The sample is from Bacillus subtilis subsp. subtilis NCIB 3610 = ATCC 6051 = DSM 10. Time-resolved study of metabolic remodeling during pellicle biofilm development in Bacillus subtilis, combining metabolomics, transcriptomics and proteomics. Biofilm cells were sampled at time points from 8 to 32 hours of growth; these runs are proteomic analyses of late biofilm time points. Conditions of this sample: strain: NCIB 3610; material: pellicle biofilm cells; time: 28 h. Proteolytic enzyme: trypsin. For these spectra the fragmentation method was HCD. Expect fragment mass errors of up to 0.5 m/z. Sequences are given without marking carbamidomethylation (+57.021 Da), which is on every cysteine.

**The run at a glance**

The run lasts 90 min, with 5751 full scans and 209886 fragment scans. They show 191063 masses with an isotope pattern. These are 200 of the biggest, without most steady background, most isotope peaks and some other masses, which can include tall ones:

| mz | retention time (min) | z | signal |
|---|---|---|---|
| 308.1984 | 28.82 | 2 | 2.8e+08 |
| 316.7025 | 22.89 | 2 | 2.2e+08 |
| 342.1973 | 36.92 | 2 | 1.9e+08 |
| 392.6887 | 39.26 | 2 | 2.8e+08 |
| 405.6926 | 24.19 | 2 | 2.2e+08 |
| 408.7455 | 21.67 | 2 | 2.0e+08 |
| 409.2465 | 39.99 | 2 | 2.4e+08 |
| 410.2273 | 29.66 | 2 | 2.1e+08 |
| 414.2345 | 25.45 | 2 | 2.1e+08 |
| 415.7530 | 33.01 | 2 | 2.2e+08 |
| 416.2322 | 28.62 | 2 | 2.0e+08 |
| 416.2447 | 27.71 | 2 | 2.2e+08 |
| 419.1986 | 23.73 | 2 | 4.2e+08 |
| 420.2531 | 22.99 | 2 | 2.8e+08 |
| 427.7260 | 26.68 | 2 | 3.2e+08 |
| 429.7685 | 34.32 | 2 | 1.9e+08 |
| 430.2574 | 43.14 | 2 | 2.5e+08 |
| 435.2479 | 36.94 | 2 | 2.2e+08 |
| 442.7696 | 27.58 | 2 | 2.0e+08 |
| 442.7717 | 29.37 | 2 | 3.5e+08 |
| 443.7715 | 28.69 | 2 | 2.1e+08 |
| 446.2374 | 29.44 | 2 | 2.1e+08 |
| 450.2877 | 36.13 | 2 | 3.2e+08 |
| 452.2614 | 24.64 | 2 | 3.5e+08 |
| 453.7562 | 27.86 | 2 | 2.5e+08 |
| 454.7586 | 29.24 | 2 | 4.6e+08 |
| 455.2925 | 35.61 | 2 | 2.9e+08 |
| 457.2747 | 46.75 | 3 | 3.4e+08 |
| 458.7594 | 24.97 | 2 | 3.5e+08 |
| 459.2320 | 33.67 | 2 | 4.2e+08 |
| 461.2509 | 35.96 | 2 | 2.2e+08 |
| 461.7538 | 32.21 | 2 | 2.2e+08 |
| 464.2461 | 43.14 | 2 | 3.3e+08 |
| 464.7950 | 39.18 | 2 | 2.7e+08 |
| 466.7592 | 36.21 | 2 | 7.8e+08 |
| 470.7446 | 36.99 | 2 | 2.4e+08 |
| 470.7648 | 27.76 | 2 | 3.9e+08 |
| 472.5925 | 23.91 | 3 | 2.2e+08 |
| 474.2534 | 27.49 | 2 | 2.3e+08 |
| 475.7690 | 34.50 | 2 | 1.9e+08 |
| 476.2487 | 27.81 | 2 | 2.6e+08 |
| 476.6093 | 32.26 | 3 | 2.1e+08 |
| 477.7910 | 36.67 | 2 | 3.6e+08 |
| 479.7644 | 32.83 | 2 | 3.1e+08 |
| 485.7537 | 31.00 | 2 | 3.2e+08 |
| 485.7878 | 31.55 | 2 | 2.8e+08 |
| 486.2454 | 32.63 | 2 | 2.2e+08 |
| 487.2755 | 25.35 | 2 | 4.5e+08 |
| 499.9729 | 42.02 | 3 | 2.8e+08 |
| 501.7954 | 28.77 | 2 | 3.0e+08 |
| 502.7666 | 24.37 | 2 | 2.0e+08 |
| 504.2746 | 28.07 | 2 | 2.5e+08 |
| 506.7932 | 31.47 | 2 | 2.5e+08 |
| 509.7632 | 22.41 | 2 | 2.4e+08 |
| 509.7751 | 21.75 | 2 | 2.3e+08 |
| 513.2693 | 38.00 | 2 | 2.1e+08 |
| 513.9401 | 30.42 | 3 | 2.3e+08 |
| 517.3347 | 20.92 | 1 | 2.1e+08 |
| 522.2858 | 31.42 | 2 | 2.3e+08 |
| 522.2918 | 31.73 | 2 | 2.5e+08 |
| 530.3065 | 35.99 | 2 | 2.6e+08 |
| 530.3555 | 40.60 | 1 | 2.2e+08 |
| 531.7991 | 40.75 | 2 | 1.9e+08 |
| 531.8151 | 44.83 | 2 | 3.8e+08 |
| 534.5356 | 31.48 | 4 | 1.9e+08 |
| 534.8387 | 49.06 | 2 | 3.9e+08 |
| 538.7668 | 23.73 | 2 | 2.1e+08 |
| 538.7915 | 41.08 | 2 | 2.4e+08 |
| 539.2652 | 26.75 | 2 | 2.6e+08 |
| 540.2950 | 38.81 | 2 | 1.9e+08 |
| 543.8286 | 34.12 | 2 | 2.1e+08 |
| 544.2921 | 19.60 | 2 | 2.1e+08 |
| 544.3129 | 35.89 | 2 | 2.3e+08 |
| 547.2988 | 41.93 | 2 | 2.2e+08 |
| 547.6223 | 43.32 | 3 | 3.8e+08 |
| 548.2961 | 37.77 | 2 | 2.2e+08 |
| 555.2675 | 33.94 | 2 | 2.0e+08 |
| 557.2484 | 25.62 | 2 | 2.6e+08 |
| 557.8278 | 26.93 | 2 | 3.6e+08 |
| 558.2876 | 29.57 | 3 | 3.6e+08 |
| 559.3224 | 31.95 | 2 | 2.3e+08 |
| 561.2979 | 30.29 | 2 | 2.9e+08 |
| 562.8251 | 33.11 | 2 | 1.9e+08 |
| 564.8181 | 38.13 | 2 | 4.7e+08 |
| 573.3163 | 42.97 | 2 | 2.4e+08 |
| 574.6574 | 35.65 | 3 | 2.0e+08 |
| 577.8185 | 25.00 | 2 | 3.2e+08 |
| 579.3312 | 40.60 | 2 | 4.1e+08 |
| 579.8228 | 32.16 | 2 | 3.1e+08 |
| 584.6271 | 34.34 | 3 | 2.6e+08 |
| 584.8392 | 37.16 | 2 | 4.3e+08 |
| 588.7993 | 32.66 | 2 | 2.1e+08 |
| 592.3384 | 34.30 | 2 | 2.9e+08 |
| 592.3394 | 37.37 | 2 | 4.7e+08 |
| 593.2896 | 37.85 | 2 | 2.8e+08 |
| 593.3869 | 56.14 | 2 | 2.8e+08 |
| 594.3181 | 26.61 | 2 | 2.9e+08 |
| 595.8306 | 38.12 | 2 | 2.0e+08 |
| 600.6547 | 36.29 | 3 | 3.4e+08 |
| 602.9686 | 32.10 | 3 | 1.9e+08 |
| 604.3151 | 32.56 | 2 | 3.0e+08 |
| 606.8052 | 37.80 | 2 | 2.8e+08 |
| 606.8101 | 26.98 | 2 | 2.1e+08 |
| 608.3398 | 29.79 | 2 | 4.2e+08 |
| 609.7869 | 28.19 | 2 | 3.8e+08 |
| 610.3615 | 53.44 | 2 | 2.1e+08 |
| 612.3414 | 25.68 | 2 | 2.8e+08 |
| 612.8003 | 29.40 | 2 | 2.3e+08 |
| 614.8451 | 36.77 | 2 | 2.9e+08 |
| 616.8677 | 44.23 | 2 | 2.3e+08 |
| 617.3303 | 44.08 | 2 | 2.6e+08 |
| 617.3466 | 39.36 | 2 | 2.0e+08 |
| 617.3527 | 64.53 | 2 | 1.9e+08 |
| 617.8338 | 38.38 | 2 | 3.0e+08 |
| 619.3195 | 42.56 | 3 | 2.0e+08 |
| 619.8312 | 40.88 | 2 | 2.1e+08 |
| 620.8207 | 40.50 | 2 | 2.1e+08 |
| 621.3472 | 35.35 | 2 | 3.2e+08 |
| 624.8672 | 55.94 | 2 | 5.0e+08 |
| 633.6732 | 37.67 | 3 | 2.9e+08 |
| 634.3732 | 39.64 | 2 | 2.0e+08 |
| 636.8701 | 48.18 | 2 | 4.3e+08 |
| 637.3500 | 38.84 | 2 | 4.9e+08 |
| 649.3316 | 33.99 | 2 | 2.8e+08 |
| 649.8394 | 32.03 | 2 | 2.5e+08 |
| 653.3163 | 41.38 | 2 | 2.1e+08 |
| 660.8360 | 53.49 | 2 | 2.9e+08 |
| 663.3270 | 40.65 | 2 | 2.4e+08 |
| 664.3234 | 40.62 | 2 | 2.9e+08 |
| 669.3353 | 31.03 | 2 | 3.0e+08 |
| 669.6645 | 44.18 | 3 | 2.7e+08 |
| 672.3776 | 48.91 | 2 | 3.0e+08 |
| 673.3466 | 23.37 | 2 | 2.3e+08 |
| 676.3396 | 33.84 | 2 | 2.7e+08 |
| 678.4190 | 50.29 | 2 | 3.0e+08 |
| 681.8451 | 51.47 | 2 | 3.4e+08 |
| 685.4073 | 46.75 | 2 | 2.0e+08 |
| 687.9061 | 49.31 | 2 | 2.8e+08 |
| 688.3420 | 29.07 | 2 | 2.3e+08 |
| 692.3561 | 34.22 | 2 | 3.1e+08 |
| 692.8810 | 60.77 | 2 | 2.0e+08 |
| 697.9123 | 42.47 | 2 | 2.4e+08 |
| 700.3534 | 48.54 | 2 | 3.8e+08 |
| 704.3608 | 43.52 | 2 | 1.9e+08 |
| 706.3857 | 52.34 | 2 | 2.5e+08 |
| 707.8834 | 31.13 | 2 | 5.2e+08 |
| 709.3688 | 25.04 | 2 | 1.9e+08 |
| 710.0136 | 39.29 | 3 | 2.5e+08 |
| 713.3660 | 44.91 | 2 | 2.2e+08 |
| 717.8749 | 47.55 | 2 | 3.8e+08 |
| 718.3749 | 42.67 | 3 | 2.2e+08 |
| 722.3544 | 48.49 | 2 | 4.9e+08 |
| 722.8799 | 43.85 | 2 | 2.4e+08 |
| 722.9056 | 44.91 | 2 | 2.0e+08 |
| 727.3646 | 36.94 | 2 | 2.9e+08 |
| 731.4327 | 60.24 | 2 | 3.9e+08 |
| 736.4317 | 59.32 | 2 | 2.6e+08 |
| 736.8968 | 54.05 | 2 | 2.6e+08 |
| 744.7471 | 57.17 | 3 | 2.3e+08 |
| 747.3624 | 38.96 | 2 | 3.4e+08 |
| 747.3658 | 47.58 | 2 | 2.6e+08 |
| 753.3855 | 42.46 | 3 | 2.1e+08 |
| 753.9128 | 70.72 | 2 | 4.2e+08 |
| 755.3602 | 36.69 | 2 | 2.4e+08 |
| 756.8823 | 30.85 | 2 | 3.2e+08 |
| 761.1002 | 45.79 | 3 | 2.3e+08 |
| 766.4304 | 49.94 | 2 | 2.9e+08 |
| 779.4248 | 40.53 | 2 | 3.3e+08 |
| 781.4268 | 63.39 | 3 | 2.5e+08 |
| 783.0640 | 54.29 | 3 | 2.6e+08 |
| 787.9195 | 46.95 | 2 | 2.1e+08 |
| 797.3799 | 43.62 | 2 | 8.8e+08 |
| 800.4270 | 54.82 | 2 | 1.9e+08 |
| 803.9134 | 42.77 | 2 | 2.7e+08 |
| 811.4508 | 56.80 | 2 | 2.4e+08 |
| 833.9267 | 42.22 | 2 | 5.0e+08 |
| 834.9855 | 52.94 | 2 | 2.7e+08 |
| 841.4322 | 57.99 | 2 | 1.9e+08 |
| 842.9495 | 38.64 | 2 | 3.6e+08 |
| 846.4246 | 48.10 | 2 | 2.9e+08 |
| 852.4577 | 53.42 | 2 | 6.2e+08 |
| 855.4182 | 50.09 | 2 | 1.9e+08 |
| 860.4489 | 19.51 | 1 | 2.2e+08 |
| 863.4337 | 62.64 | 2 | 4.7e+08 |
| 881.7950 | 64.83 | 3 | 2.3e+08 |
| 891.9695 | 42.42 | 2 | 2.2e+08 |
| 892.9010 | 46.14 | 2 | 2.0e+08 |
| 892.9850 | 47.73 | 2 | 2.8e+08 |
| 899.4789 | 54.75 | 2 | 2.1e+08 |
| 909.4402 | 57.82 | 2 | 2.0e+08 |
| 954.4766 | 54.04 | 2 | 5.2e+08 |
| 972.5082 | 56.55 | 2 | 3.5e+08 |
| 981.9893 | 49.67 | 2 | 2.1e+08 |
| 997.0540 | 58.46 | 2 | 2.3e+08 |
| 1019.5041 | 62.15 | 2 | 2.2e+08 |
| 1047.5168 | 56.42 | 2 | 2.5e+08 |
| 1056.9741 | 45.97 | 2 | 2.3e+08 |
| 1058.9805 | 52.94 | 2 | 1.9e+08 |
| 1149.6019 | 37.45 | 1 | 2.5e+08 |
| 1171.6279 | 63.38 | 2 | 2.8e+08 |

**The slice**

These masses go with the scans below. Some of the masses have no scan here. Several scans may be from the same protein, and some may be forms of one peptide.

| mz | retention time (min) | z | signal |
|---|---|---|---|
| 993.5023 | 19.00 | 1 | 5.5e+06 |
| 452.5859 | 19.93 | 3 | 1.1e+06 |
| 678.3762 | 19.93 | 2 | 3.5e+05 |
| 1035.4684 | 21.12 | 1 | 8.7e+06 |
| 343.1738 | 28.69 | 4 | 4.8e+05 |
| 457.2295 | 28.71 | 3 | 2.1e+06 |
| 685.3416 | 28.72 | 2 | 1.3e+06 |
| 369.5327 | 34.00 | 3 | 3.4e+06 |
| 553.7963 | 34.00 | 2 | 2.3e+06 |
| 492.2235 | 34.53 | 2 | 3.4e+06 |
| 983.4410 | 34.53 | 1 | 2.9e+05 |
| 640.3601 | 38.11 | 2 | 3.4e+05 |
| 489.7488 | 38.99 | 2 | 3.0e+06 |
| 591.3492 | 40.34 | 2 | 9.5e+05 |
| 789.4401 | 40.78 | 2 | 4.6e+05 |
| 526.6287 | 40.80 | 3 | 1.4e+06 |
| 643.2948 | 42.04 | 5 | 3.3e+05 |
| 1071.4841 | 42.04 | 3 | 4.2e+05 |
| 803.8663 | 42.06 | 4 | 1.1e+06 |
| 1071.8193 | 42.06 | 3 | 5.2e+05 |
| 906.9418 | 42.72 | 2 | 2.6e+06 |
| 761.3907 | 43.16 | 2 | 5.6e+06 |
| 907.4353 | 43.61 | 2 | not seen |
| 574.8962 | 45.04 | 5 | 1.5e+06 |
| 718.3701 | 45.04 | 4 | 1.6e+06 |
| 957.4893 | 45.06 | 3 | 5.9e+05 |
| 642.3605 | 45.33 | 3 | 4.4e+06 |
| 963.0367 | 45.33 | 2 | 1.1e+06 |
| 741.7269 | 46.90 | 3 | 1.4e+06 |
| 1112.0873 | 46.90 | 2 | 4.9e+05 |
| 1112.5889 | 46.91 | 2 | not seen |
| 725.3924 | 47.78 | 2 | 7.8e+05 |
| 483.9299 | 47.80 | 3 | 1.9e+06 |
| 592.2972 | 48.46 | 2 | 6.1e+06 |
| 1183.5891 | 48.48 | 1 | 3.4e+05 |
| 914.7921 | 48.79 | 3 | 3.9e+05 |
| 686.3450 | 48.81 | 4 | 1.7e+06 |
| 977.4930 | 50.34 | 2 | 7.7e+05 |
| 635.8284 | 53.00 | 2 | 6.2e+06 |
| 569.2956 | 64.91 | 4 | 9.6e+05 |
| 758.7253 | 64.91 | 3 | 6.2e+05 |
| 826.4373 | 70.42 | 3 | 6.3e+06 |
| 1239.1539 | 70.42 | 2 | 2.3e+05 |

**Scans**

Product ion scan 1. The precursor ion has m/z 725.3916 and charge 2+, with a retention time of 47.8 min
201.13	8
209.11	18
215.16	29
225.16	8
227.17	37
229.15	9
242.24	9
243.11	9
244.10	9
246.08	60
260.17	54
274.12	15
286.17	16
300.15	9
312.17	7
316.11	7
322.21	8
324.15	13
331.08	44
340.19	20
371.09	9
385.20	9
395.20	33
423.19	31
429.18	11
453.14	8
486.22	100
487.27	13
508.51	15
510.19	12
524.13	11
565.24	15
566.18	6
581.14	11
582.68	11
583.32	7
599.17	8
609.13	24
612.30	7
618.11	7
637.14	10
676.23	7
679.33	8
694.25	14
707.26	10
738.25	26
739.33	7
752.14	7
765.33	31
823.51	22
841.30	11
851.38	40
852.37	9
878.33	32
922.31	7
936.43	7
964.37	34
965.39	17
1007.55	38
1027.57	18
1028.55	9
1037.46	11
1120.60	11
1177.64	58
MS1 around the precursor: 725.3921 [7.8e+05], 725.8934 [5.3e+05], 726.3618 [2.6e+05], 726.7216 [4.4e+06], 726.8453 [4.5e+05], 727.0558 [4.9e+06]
Best candidate: VDAHWELIPEIK
Certainty: firm, 99%
Also possible: none
Fragment matches: y2 = 260.17; y4 = 486.22; y8 = 1027.57; y9++ = 583.32; b2 = 215.16; b3 = 286.17; b4 = 423.19; b5 = 609.13; b6 = 738.25; b7 = 851.38; b8 = 964.37; y2-H2O = 242.24; y2-NH3 = 243.11; y7-H2O = 823.51; a4 = 395.20; a8 = 936.43; y4 13C = 487.27; b6 13C = 739.33; b7 13C = 852.37; b8 13C = 965.39; y8 13C = 1028.55

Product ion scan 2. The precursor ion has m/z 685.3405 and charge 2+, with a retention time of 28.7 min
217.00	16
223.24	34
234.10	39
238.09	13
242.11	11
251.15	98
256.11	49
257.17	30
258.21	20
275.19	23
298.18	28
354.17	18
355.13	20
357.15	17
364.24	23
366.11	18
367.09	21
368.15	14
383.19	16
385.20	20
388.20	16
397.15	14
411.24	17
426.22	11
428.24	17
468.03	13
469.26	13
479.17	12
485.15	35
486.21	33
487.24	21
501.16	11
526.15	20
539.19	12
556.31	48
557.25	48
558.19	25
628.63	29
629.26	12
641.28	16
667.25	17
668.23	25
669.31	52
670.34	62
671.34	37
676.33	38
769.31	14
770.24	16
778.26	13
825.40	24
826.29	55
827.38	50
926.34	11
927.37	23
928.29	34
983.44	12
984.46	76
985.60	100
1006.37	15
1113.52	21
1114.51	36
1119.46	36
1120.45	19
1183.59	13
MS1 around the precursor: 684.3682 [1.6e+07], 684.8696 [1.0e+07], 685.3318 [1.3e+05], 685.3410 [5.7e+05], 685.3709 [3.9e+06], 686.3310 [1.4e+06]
Best candidate: LHLDLHDEYSK
Certainty: firm, 99%
Also possible: none
Fragment matches: y2 = 234.10; y3 = 397.15; y4 = 526.15; y5 = 641.28; y6 = 778.26; y8 = 1006.37; y9 = 1119.46; b2 = 251.15; b3 = 364.24; b4 = 479.17; y2-NH3 = 217.00; b7-H2O = 826.29; a2 = 223.24; p-H2O++ = 676.33; y9 13C = 1120.45

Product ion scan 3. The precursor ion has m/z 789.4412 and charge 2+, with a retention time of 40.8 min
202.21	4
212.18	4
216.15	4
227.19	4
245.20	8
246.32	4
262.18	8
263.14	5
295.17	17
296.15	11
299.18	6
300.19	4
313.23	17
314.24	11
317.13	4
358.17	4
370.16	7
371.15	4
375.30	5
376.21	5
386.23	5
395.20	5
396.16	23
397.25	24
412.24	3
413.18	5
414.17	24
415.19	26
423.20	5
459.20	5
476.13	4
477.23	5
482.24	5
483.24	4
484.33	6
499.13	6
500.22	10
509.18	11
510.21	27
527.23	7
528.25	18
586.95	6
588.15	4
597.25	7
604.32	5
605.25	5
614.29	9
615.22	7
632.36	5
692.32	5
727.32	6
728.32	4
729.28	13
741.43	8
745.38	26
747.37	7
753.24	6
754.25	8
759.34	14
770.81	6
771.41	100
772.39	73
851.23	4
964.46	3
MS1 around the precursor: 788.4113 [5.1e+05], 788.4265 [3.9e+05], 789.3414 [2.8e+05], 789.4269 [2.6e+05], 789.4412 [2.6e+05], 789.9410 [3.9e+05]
Compared with scan 1, this peptide measures about 128.10 Da heavier. The peaks in common include scan 1's b4 and b8. Shifted by that mass: scan 1's y4 to 614.29 (y5 here).
Best candidate: VDAHWELIPEIKK
Certainty: good, 90%
Also possible: none
Fragment matches: y5 = 614.29; y6 = 727.32; b4 = 423.20; b8 = 964.46; y4-NH3 = 500.22; a4 = 395.20

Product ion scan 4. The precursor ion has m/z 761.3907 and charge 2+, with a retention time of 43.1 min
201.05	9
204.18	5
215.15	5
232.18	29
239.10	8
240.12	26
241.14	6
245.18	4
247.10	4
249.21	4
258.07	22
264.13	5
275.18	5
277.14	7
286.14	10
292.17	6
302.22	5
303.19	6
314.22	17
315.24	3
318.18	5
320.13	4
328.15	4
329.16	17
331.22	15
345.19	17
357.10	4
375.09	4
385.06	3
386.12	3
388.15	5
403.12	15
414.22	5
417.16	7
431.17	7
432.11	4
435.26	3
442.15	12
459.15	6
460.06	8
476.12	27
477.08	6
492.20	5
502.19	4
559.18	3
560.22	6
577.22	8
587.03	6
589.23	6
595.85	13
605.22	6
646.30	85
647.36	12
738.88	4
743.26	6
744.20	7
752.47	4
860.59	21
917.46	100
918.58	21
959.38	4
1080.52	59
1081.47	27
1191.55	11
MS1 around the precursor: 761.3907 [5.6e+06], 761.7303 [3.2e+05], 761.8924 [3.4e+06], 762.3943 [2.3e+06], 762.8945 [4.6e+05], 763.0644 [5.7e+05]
Best candidate: LAEQYGVDGIMIGR
Certainty: firm, 99%
Also possible: none
Fragment matches: y2 = 232.18; y3 = 345.19; y4 = 476.12; y5 = 589.23; y6 = 646.30; y8 = 860.59; y9 = 917.46; y10 = 1080.52; b3 = 314.22; b4 = 442.15; b5 = 605.22; y2-NH3 = 215.15; y3-NH3 = 328.15; y11-NH3 = 1191.55; y11-H2O++ = 595.85; a3 = 286.14; a4 = 414.22; a5 = 577.22; p-H2O++ = 752.47; y4 13C = 477.08; y6 13C = 647.36; y9 13C = 918.58; y10 13C = 1081.47

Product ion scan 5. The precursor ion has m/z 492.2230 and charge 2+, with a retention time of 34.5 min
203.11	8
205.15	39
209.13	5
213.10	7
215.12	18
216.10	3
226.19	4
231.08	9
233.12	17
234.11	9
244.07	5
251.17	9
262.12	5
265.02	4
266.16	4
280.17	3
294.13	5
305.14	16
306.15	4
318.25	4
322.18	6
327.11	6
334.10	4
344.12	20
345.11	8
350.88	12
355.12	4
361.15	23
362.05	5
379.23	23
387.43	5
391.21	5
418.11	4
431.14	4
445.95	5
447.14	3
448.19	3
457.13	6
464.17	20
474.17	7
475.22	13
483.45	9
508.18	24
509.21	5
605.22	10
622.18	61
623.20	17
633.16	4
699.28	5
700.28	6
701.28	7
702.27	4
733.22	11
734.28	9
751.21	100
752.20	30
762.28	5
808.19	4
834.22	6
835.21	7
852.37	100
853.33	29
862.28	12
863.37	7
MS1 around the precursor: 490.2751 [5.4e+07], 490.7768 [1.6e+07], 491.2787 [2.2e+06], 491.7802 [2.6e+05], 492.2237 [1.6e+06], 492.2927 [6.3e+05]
Best candidate: MTENFWR
Certainty: firm, 99%
Also possible: none
Fragment matches: y2 = 361.15; y3 = 508.18; y4 = 622.18; y5 = 751.21; y6 = 852.37; b2 = 233.12; y5-H2O = 733.22; b2-H2O = 215.12; a2 = 205.15; a3 = 334.10; a4 = 448.19; b3-H2O or y2-NH3 = 344.12; b5-H2O or y4-NH3 = 605.22; p-H2O++ = 483.45; y3 13C = 509.21; y5 13C = 752.20; y6 13C = 853.33

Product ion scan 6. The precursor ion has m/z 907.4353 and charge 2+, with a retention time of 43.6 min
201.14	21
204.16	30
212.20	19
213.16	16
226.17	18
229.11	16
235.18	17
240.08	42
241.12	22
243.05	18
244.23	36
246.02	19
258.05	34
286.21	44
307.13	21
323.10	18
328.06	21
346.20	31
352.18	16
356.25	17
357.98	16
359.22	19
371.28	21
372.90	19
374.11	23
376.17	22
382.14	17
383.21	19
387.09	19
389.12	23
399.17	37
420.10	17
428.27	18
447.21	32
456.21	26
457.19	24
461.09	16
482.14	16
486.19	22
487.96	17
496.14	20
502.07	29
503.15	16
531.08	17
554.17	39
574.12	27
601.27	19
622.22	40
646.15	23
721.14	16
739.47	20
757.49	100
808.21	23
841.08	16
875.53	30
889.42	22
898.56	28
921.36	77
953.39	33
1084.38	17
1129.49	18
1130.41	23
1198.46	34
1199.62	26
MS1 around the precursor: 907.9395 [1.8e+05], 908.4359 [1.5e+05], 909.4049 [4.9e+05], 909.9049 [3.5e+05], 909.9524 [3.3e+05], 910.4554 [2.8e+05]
Best candidate: GLDINMGCPVPNVAGN[+0.9840]GK
Certainty: fair, 80%
Also possible: none
Fragment matches: y2 = 204.16; y4 = 376.17; y5 = 447.21; y8 = 757.49; y10 = 953.39; b3 = 286.21; b4 = 399.17; y4-NH3 = 359.22; y8-H2O = 739.47; b5-NH3 = 496.14; a3 = 258.05; a4 = 371.28; p-H2O++ = 898.56

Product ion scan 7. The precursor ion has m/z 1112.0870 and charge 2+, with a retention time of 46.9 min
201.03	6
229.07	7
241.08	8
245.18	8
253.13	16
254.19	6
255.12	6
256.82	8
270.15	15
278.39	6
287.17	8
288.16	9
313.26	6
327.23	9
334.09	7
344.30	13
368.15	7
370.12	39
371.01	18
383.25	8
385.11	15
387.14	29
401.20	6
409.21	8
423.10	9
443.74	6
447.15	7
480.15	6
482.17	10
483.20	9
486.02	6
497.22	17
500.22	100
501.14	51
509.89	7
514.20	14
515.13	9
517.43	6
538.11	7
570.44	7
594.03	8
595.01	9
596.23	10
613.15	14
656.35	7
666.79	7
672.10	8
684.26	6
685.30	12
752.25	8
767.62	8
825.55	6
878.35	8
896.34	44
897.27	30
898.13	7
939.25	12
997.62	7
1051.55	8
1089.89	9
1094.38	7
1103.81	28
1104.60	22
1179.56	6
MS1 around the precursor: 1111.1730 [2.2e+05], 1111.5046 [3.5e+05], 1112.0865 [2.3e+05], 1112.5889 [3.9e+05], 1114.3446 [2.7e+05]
Best candidate: LRDEVAPDTLLTINGDIPDR
Certainty: firm, 99%
Also possible: none
Fragment matches: y3 = 387.14; y4 = 500.22; b2 = 270.15; b3 = 385.11; b4 = 514.20; b5 = 613.15; b6 = 684.26; b8 = 896.34; y3-NH3 = 370.12; y4-H2O = 482.17; b2-NH3 = 253.13; b3-NH3 = 368.15; b4-NH3 = 497.22; b5-NH3 = 596.23; b8-H2O = 878.35; a6 = 656.35; b8 13C = 897.27

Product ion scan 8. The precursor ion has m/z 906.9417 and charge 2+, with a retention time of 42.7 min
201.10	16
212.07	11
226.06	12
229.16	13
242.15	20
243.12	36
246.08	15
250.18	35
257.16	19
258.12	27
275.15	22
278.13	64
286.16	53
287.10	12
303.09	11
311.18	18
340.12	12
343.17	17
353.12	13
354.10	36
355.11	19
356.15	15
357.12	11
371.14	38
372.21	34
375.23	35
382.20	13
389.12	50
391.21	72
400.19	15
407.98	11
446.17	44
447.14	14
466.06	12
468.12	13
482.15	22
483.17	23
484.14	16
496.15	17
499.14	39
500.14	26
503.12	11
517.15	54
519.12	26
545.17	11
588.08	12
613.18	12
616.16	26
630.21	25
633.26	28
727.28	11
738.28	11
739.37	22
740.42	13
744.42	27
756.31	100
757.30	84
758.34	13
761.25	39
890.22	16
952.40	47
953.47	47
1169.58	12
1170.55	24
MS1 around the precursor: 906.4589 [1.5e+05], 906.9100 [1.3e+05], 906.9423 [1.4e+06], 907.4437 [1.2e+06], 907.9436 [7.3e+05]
Best candidate: GLDINMGCPVPNVAGNGK
Certainty: good, 90%
Also possible: none
Fragment matches: y4 = 375.23; y5 = 446.17; y6 = 545.17; y8 = 756.31; y10 = 952.40; y12 = 1169.58; b3 = 286.16; y8-H2O = 738.28; y8-NH3 = 739.37; b5-NH3 = 496.15; a3 = 258.12; a4 = 371.14; a6 = 616.16; y5 13C = 447.14; y8-NH3 13C = 740.42

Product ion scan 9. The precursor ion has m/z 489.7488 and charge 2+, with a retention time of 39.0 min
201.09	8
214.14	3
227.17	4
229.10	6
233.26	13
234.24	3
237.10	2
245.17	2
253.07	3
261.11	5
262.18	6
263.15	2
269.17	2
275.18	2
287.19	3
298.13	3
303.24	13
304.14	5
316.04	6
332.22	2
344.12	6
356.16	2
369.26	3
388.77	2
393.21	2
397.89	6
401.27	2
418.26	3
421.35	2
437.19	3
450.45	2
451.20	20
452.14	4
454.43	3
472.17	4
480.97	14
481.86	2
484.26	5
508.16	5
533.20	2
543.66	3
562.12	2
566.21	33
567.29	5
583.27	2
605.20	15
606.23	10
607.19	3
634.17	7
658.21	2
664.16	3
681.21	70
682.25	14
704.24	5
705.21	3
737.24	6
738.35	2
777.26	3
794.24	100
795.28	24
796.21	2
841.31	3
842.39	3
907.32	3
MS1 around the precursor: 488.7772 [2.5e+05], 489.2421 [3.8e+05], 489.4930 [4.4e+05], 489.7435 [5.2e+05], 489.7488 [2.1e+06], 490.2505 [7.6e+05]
Best candidate: ALLDDFER
Certainty: firm, 99%
Also possible: none
Fragment matches: y2 = 304.14; y3 = 451.20; y4 = 566.21; y5 = 681.21; y6 = 794.24; y7 = 907.32; b3 = 298.13; y2-NH3 = 287.19; y6-NH3 = 777.26; p-H2O++ = 480.97; y3 13C = 452.14; y4 13C = 567.29; y5 13C = 682.25; y6 13C = 795.28

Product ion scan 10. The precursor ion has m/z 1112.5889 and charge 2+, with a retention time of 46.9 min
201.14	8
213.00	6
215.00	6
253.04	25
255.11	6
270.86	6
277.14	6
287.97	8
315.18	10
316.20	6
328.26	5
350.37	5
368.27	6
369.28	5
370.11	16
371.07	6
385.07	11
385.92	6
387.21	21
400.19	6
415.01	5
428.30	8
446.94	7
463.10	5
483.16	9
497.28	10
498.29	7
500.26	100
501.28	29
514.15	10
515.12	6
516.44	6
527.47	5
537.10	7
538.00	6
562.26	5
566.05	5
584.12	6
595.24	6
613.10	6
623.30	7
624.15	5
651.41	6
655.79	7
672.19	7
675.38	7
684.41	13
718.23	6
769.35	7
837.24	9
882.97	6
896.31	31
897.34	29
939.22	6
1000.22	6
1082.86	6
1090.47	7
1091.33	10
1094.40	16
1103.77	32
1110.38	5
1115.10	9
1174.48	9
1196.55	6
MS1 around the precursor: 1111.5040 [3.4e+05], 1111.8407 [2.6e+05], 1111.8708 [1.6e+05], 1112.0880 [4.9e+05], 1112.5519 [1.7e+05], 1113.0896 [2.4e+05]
Best candidate: LRDEVAPDTLLTINGDIPDR picked at isotope +1
Certainty: firm, 99%
Also possible: none
Fragment matches: y3 = 387.21; y4 = 500.26; y6 = 672.19; b3 = 385.07; b4 = 514.15; b6 = 684.41; b8 = 896.31; b10 = 1110.38; y3-NH3 = 370.11; y4-NH3 = 483.16; y7-NH3 = 769.35; b2-NH3 = 253.04; b3-NH3 = 368.27; b4-NH3 = 497.28; b5-H2O = 595.24; y3-NH3 13C = 371.07; y4 13C = 501.28

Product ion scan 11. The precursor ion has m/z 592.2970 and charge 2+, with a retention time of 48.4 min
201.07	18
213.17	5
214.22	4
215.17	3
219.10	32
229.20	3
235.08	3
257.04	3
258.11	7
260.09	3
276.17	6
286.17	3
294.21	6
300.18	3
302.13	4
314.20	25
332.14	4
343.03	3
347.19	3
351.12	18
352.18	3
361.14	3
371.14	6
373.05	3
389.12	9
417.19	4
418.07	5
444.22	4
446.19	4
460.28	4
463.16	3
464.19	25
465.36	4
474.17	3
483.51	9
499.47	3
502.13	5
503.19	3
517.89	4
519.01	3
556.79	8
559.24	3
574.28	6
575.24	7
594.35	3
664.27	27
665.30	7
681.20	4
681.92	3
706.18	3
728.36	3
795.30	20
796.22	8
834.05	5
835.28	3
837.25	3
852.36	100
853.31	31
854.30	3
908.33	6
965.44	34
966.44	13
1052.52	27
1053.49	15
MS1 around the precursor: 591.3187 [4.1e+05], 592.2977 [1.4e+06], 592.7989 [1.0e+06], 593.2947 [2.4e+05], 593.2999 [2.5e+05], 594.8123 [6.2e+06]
Best candidate: MSIGMAELGFK
Certainty: firm, 99%
Also possible: none
Fragment matches: y2 = 294.21; y3 = 351.12; y4 = 464.19; y6 = 664.27; y7 = 795.30; y8 = 852.36; y9 = 965.44; y9++ = 483.51; y10 = 1052.52; b2 = 219.10; b3 = 332.14; b4 = 389.12; y2-H2O = 276.17; y4-H2O = 446.19; y5-H2O = 575.24; b2-H2O = 201.07; b3-H2O = 314.20; b4-H2O = 371.14; b5-H2O = 502.13; a4 = 361.14; y3 13C = 352.18; y4 13C = 465.36; y6 13C = 665.30; y7 13C = 796.22; y8 13C = 853.31; y9 13C = 966.44; y10 13C = 1053.49

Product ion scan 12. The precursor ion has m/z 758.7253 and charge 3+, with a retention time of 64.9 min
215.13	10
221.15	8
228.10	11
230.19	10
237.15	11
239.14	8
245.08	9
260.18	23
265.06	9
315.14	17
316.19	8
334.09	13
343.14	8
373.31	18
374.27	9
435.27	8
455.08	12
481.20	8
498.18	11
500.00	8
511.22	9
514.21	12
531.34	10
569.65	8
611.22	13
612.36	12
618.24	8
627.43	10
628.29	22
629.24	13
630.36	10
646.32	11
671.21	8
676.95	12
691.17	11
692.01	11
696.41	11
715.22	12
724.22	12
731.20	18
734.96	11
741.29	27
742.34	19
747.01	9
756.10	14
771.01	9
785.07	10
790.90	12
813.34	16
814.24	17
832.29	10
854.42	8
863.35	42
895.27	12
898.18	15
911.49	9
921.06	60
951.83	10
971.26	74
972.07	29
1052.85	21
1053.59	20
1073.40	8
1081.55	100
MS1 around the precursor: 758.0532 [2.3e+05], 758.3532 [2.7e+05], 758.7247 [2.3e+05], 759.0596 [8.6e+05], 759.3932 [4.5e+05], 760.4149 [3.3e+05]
Best candidate: LGYTDVDEWREWLTHILK
Certainty: firm, 99%
Also possible: none
Fragment matches: y2 = 260.18; y3 = 373.31; y5 = 611.22; y11++ = 756.10; y12++ = 813.34; y13++ = 863.35; y15++ = 971.26; y16++ = 1052.85; b3 = 334.09; b4 = 435.27; b10++ = 618.24; b13++ = 832.29; b9-H2O++ = 531.34

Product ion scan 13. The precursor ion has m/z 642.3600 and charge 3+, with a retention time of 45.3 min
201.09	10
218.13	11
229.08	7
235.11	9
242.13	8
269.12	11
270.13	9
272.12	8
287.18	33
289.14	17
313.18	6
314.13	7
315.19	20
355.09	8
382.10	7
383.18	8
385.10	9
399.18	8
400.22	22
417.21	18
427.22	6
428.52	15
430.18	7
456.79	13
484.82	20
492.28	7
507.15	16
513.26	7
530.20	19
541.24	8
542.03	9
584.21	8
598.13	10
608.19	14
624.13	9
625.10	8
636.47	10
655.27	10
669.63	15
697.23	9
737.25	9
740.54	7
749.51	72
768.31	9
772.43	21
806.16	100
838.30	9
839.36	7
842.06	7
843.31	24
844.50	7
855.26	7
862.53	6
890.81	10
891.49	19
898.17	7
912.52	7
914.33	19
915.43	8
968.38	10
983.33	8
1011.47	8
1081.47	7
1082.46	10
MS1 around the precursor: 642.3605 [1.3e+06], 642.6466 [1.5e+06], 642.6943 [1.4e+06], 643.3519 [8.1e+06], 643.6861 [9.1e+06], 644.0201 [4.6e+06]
Best candidate: GSGLICRPAVAAELIQAAK
Certainty: firm, 99%
Also possible: none
Fragment matches: y2 = 218.13; y3 = 289.14; y4 = 417.21; y5 = 530.20; y7 = 772.43; y8 = 843.31; y9 = 914.33; y10++ = 507.15; y13++ = 669.63; y14++ = 749.51; y15++ = 806.16; y16++ = 862.53; y17++ = 891.49; b4 = 315.19; b9 = 912.52; b9++ = 456.79; b10 = 1011.47; b11 = 1082.46; b11++ = 542.03; y2-NH3 = 201.09; y3-NH3 = 272.12; y4-H2O = 399.18; y5-NH3 = 513.26; y14-H2O++ = 740.54; a4 = 287.18; y4-NH3 or a5 = 400.22; p-H2O+++ = 636.47; y8 13C = 844.50; y9 13C = 915.43

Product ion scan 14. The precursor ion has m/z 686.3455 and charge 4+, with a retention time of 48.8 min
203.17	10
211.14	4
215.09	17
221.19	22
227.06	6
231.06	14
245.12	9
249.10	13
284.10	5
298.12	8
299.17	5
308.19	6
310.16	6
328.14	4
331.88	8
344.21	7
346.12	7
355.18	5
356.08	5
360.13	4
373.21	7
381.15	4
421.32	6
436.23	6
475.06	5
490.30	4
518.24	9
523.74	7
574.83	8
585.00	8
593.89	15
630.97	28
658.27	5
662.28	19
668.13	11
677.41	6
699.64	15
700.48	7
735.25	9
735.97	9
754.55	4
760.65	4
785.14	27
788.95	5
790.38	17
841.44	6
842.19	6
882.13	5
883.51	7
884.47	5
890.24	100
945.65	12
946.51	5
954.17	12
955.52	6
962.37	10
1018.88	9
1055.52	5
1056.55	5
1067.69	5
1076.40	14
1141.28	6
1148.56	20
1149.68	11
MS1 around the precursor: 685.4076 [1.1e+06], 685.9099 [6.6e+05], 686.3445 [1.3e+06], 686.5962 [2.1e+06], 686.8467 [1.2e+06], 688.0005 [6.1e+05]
Best candidate: LTFTEDEQPIVAHIWGDKPENFR
Certainty: firm, 99%
Also possible: none
Fragment matches: y3 = 436.23; y5 = 662.28; y5++ = 331.88; y6 = 790.38; y8 = 962.37; y9 = 1148.56; y9++ = 574.83; y11++ = 699.64; y12++ = 735.25; y13++ = 785.14; y14++ = 841.44; y15++ = 890.24; y15+++ = 593.89; y16++ = 954.17; y17++ = 1018.88; y18++ = 1076.40; b2 = 215.09; b3-H2O = 344.21; y9 13C = 1149.68

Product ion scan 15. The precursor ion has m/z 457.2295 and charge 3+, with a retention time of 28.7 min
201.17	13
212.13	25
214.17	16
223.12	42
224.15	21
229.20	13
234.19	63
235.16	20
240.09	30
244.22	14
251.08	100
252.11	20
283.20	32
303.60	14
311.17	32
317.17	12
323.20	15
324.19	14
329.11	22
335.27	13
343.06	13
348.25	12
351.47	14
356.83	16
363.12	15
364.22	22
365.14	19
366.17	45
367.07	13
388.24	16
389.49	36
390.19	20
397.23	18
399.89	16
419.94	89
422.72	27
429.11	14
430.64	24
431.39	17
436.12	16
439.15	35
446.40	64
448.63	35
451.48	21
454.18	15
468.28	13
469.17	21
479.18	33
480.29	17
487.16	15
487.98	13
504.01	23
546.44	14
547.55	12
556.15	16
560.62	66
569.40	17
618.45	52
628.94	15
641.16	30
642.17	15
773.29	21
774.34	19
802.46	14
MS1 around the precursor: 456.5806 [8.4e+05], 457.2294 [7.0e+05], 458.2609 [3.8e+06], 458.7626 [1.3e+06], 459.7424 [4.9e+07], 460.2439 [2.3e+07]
Same neutral mass as scan 2, in a different charge state and at about the same time. Shared peaks include that scan's b2, b3, b4, y2, y3 and y5.
Best candidate: LHLDLHDEYSK
Certainty: firm, 99%
Also possible: none
Fragment matches: y2 = 234.19; y3 = 397.23; y5 = 641.16; y6++ = 389.49; y7++ = 446.40; y9++ = 560.62; y10++ = 628.94; b2 = 251.08; b3 = 364.22; b4 = 479.18; b4++ = 240.09; b7++ = 422.72; b8++ = 487.16; a2 = 223.12; p-H2O+++ = 451.48; y5 13C = 642.17

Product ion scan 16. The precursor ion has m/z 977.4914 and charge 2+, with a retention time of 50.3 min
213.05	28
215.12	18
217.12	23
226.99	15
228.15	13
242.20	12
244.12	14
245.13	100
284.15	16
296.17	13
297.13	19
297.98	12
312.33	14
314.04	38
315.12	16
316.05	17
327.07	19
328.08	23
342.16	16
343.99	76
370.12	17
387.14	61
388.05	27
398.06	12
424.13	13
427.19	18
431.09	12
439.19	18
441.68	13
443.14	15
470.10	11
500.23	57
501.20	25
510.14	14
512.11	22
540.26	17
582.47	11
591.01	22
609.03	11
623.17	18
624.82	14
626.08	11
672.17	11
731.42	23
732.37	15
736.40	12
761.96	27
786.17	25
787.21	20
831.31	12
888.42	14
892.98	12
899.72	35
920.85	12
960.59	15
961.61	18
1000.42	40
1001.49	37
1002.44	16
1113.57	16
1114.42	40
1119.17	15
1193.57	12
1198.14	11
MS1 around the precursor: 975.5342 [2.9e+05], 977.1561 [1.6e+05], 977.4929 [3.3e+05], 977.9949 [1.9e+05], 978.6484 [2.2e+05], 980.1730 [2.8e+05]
Relative to scan 7, this peptide measures about 269.19 Da lighter. Shared peaks include that scan's y3 and y4. Shifted by that mass: scan 7's b4 to 245.13 (b2 here), b5 to 343.99 (b3 here).
Best candidate: DEVAPDTLLTINGDIPDR
Certainty: firm, 99%
Also possible: none
Fragment matches: y3 = 387.14; y4 = 500.23; y6 = 672.17; y7 = 786.17; y8 = 899.72; y9 = 1000.42; y10 = 1113.57; b2 = 245.13; b3 = 343.99; b5 = 512.11; y3-NH3 = 370.12; b2-H2O = 226.99; a2 = 217.12; a3 = 316.05; y4 13C = 501.20

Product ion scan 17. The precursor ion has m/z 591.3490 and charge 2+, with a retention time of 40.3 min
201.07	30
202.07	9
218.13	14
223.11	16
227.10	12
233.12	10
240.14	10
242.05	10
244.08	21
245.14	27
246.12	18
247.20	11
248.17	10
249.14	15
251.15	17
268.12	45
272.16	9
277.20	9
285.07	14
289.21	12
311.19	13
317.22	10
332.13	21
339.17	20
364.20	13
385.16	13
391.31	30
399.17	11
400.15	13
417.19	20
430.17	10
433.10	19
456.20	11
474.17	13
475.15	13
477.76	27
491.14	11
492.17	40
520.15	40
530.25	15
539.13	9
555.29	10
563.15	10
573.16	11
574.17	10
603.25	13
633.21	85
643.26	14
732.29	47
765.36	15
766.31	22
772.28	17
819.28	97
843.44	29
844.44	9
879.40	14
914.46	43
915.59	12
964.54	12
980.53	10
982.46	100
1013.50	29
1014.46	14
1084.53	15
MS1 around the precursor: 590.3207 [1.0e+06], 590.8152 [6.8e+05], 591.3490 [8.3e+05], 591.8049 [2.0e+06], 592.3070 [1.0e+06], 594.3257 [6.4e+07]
Against scan 13, the neutral mass is about 743.37 Da lighter. Recurring here: that scan's y2, y3, y4, y5, y7, y8 and y9. Moved by the same mass: scan 13's b10 to 268.12 (b3 here), b11 to 339.17 (b4 here).
Best candidate: PAVAAELIQAAK
Certainty: firm, 99%
Also possible: none
Fragment matches: y2 = 218.13; y3 = 289.21; y4 = 417.19; y5 = 530.25; y6 = 643.26; y7 = 772.28; y8 = 843.44; y9 = 914.46; y10 = 1013.50; y11 = 1084.53; b3 = 268.12; b4 = 339.17; b6 = 539.13; b8 = 765.36; b10 = 964.54; y2-NH3 = 201.07; y4-H2O = 399.17; y4-NH3 = 400.15; a3 = 240.14; a4 = 311.19; y8 13C = 844.44; y9 13C = 915.59; y10 13C = 1014.46

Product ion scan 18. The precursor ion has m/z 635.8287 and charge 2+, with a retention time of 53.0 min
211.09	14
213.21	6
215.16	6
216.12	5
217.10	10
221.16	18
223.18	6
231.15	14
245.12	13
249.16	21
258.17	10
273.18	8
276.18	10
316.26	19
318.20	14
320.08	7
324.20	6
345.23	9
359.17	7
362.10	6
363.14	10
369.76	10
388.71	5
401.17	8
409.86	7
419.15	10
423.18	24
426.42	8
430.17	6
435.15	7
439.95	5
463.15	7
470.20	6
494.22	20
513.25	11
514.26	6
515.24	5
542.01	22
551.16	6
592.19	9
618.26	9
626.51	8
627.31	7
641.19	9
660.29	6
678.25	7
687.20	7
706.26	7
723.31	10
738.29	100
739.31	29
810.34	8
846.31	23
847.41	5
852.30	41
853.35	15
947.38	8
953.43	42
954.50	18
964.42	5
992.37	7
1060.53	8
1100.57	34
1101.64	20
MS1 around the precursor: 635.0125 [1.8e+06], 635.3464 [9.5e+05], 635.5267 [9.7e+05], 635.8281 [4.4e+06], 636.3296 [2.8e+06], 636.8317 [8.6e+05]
Best candidate: GIFTNPFAFEK
Certainty: firm, 99%
Also possible: none
Fragment matches: y2 = 276.18; y3 = 423.18; y4 = 494.22; y5 = 641.19; y6 = 738.29; y6++ = 369.76; y7 = 852.30; y8 = 953.43; y9 = 1100.57; b3 = 318.20; b4 = 419.15; y2-H2O = 258.17; b4-H2O = 401.17; y6 13C = 739.31; y7 13C = 853.35; y8 13C = 954.50; y9 13C = 1101.64

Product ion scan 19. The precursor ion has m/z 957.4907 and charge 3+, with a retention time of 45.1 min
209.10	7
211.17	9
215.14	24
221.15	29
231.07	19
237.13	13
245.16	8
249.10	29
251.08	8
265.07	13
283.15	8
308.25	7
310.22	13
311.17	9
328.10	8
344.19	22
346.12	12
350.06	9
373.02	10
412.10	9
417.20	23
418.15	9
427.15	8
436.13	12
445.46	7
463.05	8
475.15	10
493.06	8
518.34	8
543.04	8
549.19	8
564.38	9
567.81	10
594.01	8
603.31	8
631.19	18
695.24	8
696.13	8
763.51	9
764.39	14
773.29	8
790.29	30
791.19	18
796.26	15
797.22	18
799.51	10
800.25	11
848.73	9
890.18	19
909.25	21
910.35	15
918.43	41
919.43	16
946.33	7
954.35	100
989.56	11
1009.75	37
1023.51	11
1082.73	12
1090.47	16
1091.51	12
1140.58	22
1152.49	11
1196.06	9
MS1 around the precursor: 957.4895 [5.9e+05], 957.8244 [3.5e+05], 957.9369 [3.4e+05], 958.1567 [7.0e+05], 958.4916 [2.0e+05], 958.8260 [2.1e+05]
Relative to scan 14, this peptide measures about 128.10 Da heavier. Recurring here: scan 14's b2. Shifted by that mass, divided by the ion's charge: scan 14's y3 to 564.38 (y4 here), y5 to 790.29 (y6 here), y6 to 918.43 (y7 here), y8 to 1090.47 (y9 here), y12++ to 799.51 (y13++ here).
Best candidate: LTFTEDEQPIVAHIWGDKPENFRK
Certainty: firm, 99%
Also possible: none
Fragment matches: y4 = 564.38; y6 = 790.29; y7 = 918.43; y9 = 1090.47; y13++ = 799.51; y14++ = 848.73; y16++ = 954.35; y18++ = 1082.73; b2 = 215.14; b4 = 463.05; y6-NH3 = 773.29; b3-H2O = 344.19; b8-H2O = 946.33; y6 13C = 791.19; y9 13C = 1091.51

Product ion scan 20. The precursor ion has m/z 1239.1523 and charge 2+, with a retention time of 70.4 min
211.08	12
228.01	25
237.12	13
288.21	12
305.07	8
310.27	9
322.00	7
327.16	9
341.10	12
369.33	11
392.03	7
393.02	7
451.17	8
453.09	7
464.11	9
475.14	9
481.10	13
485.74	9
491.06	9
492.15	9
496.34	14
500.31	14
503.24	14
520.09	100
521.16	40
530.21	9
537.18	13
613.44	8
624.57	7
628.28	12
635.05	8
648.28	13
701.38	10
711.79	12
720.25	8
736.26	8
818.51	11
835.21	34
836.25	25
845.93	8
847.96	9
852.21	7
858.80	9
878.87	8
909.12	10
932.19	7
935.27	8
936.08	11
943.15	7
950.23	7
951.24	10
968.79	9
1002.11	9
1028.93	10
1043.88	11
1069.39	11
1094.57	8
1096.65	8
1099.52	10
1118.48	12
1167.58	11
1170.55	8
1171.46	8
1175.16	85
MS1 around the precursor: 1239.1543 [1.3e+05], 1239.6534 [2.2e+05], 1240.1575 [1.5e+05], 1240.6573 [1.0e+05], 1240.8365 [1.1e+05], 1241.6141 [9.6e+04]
Best candidate: ELPRPFFVLAPMEDVTDVVFR
Certainty: firm, 99%
Also possible: none
Fragment matches: y4 = 520.09; y5 = 635.05; y6 = 736.26; y7 = 835.21; y8 = 950.23; y16++ = 943.15; b4 = 496.34; b9 = 1099.52; b10 = 1170.55; y2-NH3 = 305.07; y8-H2O = 932.19; y18++ or b19-H2O++ = 1069.39; y4 13C = 521.16

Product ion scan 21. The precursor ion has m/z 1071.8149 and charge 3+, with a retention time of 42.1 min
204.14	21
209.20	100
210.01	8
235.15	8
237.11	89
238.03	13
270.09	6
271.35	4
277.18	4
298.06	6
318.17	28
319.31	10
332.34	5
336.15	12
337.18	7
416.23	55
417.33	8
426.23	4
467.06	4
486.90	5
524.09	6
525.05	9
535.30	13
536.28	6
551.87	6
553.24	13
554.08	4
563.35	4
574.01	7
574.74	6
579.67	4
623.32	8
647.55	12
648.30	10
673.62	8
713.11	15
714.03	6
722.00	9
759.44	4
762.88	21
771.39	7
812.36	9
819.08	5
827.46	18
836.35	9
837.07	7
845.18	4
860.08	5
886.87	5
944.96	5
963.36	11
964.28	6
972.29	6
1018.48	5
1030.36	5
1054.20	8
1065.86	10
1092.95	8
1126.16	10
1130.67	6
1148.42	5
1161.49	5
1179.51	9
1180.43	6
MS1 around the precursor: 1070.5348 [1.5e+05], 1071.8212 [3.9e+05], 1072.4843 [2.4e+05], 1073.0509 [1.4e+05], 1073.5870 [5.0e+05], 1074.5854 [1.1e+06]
Best candidate: none found

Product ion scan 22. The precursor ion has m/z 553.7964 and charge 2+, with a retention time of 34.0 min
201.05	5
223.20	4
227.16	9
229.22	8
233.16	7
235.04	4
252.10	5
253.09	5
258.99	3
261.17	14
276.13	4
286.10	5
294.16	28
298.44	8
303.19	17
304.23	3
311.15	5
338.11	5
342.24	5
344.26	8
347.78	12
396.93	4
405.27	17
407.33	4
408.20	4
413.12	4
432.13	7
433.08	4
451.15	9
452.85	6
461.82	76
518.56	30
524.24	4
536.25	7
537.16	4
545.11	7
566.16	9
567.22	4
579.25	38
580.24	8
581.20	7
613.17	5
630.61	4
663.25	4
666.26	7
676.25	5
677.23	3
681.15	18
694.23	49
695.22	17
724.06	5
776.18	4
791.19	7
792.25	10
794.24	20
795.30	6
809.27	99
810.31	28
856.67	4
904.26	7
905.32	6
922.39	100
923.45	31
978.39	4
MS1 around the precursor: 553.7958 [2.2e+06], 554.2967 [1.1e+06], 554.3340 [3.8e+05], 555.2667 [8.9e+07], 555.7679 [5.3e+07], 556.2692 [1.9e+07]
Compared with scan 9, the neutral mass is about 128.10 Da heavier. Shifted by that mass: scan 9's y2 to 432.13 (y3 here), y3 to 579.25 (y4 here), y4 to 694.23 (y5 here), y5 to 809.27 (y6 here), y6 to 922.39 (y7 here).
Best candidate: ALLDDFERK
Certainty: firm, 99%
Also possible: none
Fragment matches: y2 = 303.19; y3 = 432.13; y4 = 579.25; y5 = 694.23; y5++ = 347.78; y6 = 809.27; y6++ = 405.27; y7 = 922.39; y7++ = 461.82; y8++ = 518.56; b4 = 413.12; y2-NH3 = 286.10; y5-H2O = 676.25; y6-NH3 = 792.25; y4 13C = 580.24; y5 13C = 695.22; y6 13C = 810.31; y7 13C = 923.45

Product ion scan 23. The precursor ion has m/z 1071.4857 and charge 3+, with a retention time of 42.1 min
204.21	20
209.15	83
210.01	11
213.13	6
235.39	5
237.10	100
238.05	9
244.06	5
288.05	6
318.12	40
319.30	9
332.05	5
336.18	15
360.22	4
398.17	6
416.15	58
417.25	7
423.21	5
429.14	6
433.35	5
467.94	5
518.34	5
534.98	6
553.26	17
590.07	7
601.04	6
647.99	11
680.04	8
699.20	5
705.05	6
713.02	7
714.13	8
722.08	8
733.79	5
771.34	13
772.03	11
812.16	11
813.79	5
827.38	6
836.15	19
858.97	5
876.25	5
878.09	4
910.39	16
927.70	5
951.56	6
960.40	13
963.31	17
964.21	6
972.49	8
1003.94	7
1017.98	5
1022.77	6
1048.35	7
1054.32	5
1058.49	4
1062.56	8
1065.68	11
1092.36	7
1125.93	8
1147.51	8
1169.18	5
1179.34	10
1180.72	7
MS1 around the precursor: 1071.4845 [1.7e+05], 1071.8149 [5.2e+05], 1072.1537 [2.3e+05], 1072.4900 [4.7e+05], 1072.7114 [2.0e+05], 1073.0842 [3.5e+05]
Best candidate: HVVSEAGRPDVFFTEFTNSESYCHPDGK
Certainty: firm, 99%
Also possible: none
Fragment matches: y2 = 204.21; y4 = 416.15; y5 = 553.26; y7 = 876.25; y8 = 963.31; y9 = 1092.36; y10 = 1179.34; y13++ = 771.34; b2 = 237.10; b3 = 336.18; b4 = 423.21; b10 = 1048.35; b11 = 1147.51; b12++ = 647.99; b14++ = 772.03; b16++ = 910.39; b20++ = 1125.93; b21++ = 1169.18; y4-H2O = 398.17; b3-H2O = 318.12; a2 = 209.15; y14++ or b15++ = 836.15; b17++ or y16++ = 960.40; p-H2O+++ = 1065.68; y4 13C = 417.25; y8 13C = 964.21

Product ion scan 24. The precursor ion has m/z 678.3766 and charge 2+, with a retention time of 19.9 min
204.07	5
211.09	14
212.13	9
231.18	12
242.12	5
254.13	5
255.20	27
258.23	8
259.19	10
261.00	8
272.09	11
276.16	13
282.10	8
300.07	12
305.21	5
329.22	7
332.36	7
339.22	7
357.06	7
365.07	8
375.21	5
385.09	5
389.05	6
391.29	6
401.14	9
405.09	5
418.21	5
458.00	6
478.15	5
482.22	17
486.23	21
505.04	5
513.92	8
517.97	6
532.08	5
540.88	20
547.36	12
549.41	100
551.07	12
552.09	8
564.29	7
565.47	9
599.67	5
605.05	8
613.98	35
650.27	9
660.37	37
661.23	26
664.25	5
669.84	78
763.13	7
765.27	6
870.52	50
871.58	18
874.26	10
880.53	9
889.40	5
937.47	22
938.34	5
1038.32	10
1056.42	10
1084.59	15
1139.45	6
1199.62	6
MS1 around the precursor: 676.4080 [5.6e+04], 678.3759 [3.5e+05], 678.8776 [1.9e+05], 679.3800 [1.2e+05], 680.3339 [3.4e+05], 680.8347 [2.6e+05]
Best candidate: EEARPYKPLPR
Certainty: firm, 99%
Also possible: none
Fragment matches: y2 = 272.09; y3 = 385.09; y4 = 482.22; y7 = 870.52; y8++ = 513.92; y9++ = 549.41; y10++ = 613.98; b2 = 259.19; b4 = 486.23; b7 = 874.26; b9 = 1084.59; y2-H2O = 254.13; y2-NH3 = 255.20; y10-H2O++ = 605.05; a2 = 231.18; p-H2O++ = 669.84; y7 13C = 871.58

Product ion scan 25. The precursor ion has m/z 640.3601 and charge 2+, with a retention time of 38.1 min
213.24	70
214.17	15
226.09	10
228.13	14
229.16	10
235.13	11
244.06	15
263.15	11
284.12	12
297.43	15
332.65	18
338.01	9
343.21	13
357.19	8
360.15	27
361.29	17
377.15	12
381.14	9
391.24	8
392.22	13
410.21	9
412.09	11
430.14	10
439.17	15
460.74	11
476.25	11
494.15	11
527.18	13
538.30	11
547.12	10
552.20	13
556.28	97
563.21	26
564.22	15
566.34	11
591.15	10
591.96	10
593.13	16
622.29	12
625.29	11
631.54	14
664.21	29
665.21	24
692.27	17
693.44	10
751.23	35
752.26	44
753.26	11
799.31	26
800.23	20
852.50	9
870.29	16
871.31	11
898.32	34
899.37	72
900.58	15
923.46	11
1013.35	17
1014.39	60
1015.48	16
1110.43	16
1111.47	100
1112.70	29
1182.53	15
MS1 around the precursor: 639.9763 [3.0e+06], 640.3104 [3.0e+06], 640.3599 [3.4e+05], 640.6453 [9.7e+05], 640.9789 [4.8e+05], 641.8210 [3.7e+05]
Best candidate: QDIANLSIHLR
Certainty: good, 90%
Also possible: none
Fragment matches: y4 = 538.30; y5 = 625.29; y7 = 852.50; y8 = 923.46; b2 = 244.06; b3 = 357.19; b2-H2O = 226.09; b4-H2O = 410.21; p-H2O++ = 631.54

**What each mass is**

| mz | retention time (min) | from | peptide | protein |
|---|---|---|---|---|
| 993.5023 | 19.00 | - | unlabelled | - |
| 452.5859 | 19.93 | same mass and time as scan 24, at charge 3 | EEARPYKPLPR | dus2 |
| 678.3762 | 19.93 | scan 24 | EEARPYKPLPR | dus2 |
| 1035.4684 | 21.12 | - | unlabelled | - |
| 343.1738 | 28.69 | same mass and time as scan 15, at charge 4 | LHLDLHDEYSK | dus2 |
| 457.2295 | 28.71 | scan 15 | LHLDLHDEYSK | dus2 |
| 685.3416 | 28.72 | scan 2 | LHLDLHDEYSK | dus2 |
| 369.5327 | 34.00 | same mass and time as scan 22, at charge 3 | ALLDDFERK | dus2 |
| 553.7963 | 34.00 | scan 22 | ALLDDFERK | dus2 |
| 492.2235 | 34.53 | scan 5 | MTENFWR | dus2 |
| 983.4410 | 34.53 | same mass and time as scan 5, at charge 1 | MTENFWR | dus2 |
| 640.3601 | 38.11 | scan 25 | QDIANLSIHLR | dus2 |
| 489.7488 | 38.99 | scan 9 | ALLDDFER | dus2 |
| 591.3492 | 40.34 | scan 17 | PAVAAELIQAAK | dus2 |
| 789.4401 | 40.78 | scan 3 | VDAHWELIPEIKK | dus2 |
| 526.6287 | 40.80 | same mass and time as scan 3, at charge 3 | VDAHWELIPEIKK | dus2 |
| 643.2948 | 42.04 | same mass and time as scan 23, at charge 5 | HVVSEAGRPDVFFTEFTNSESYCHPDGK | dus2 |
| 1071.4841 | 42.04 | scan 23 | HVVSEAGRPDVFFTEFTNSESYCHPDGK | dus2 |
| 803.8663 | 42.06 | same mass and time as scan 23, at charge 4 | HVVSEAGRPDVFFTEFTNSESYCHPDGK | dus2 |
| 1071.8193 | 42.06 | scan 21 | unlabelled | - |
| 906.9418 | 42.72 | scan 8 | GLDINMGCPVPNVAGNGK | dus2 |
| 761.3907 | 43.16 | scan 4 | LAEQYGVDGIMIGR | dus2 |
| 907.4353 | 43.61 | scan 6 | GLDINMGCPVPNVAGN[+0.9840]GK (uncertain) | dus2, if the peptide is right |
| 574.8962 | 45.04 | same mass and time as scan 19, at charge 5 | LTFTEDEQPIVAHIWGDKPENFRK | dus2 |
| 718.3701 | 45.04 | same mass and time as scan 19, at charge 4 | LTFTEDEQPIVAHIWGDKPENFRK | dus2 |
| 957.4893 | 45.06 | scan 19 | LTFTEDEQPIVAHIWGDKPENFRK | dus2 |
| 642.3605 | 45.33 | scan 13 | GSGLICRPAVAAELIQAAK | dus2 |
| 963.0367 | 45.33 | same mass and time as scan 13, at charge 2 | GSGLICRPAVAAELIQAAK | dus2 |
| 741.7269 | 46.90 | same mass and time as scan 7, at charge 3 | LRDEVAPDTLLTINGDIPDR | dus2 |
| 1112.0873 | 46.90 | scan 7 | LRDEVAPDTLLTINGDIPDR | dus2 |
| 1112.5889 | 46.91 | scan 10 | LRDEVAPDTLLTINGDIPDR picked at isotope +1 | dus2 |
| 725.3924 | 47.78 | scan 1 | VDAHWELIPEIK | dus2 |
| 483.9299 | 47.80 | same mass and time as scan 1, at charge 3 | VDAHWELIPEIK | dus2 |
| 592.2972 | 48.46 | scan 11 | MSIGMAELGFK | dus2 |
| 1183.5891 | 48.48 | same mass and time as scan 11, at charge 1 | MSIGMAELGFK | dus2 |
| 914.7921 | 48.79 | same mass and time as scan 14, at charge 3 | LTFTEDEQPIVAHIWGDKPENFR | dus2 |
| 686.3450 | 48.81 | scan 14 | LTFTEDEQPIVAHIWGDKPENFR | dus2 |
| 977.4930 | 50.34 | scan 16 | DEVAPDTLLTINGDIPDR | dus2 |
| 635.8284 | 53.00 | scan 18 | GIFTNPFAFEK | dus2 |
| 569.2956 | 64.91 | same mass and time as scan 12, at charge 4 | LGYTDVDEWREWLTHILK | dus2 |
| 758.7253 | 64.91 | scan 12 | LGYTDVDEWREWLTHILK | dus2 |
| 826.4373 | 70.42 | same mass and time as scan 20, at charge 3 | ELPRPFFVLAPMEDVTDVVFR | dus2 |
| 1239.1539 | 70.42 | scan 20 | ELPRPFFVLAPMEDVTDVVFR | dus2 |

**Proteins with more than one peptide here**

- Scans 1, 2, 3, 4, 5, 7, 8, 9, 10, 11, 12, 13, 14, 15, 16, 17, 18, 19, 20, 22, 23, 24 and 25: 21 peptides of Probable tRNA-dihydrouridine synthase 2 (dus2, O31546). These scans cover residues 1-56, 63-134, 146-174, 182-214, 220-244, 260-281 and 311-319 of its 325 residues. Scan 6 may belong here too.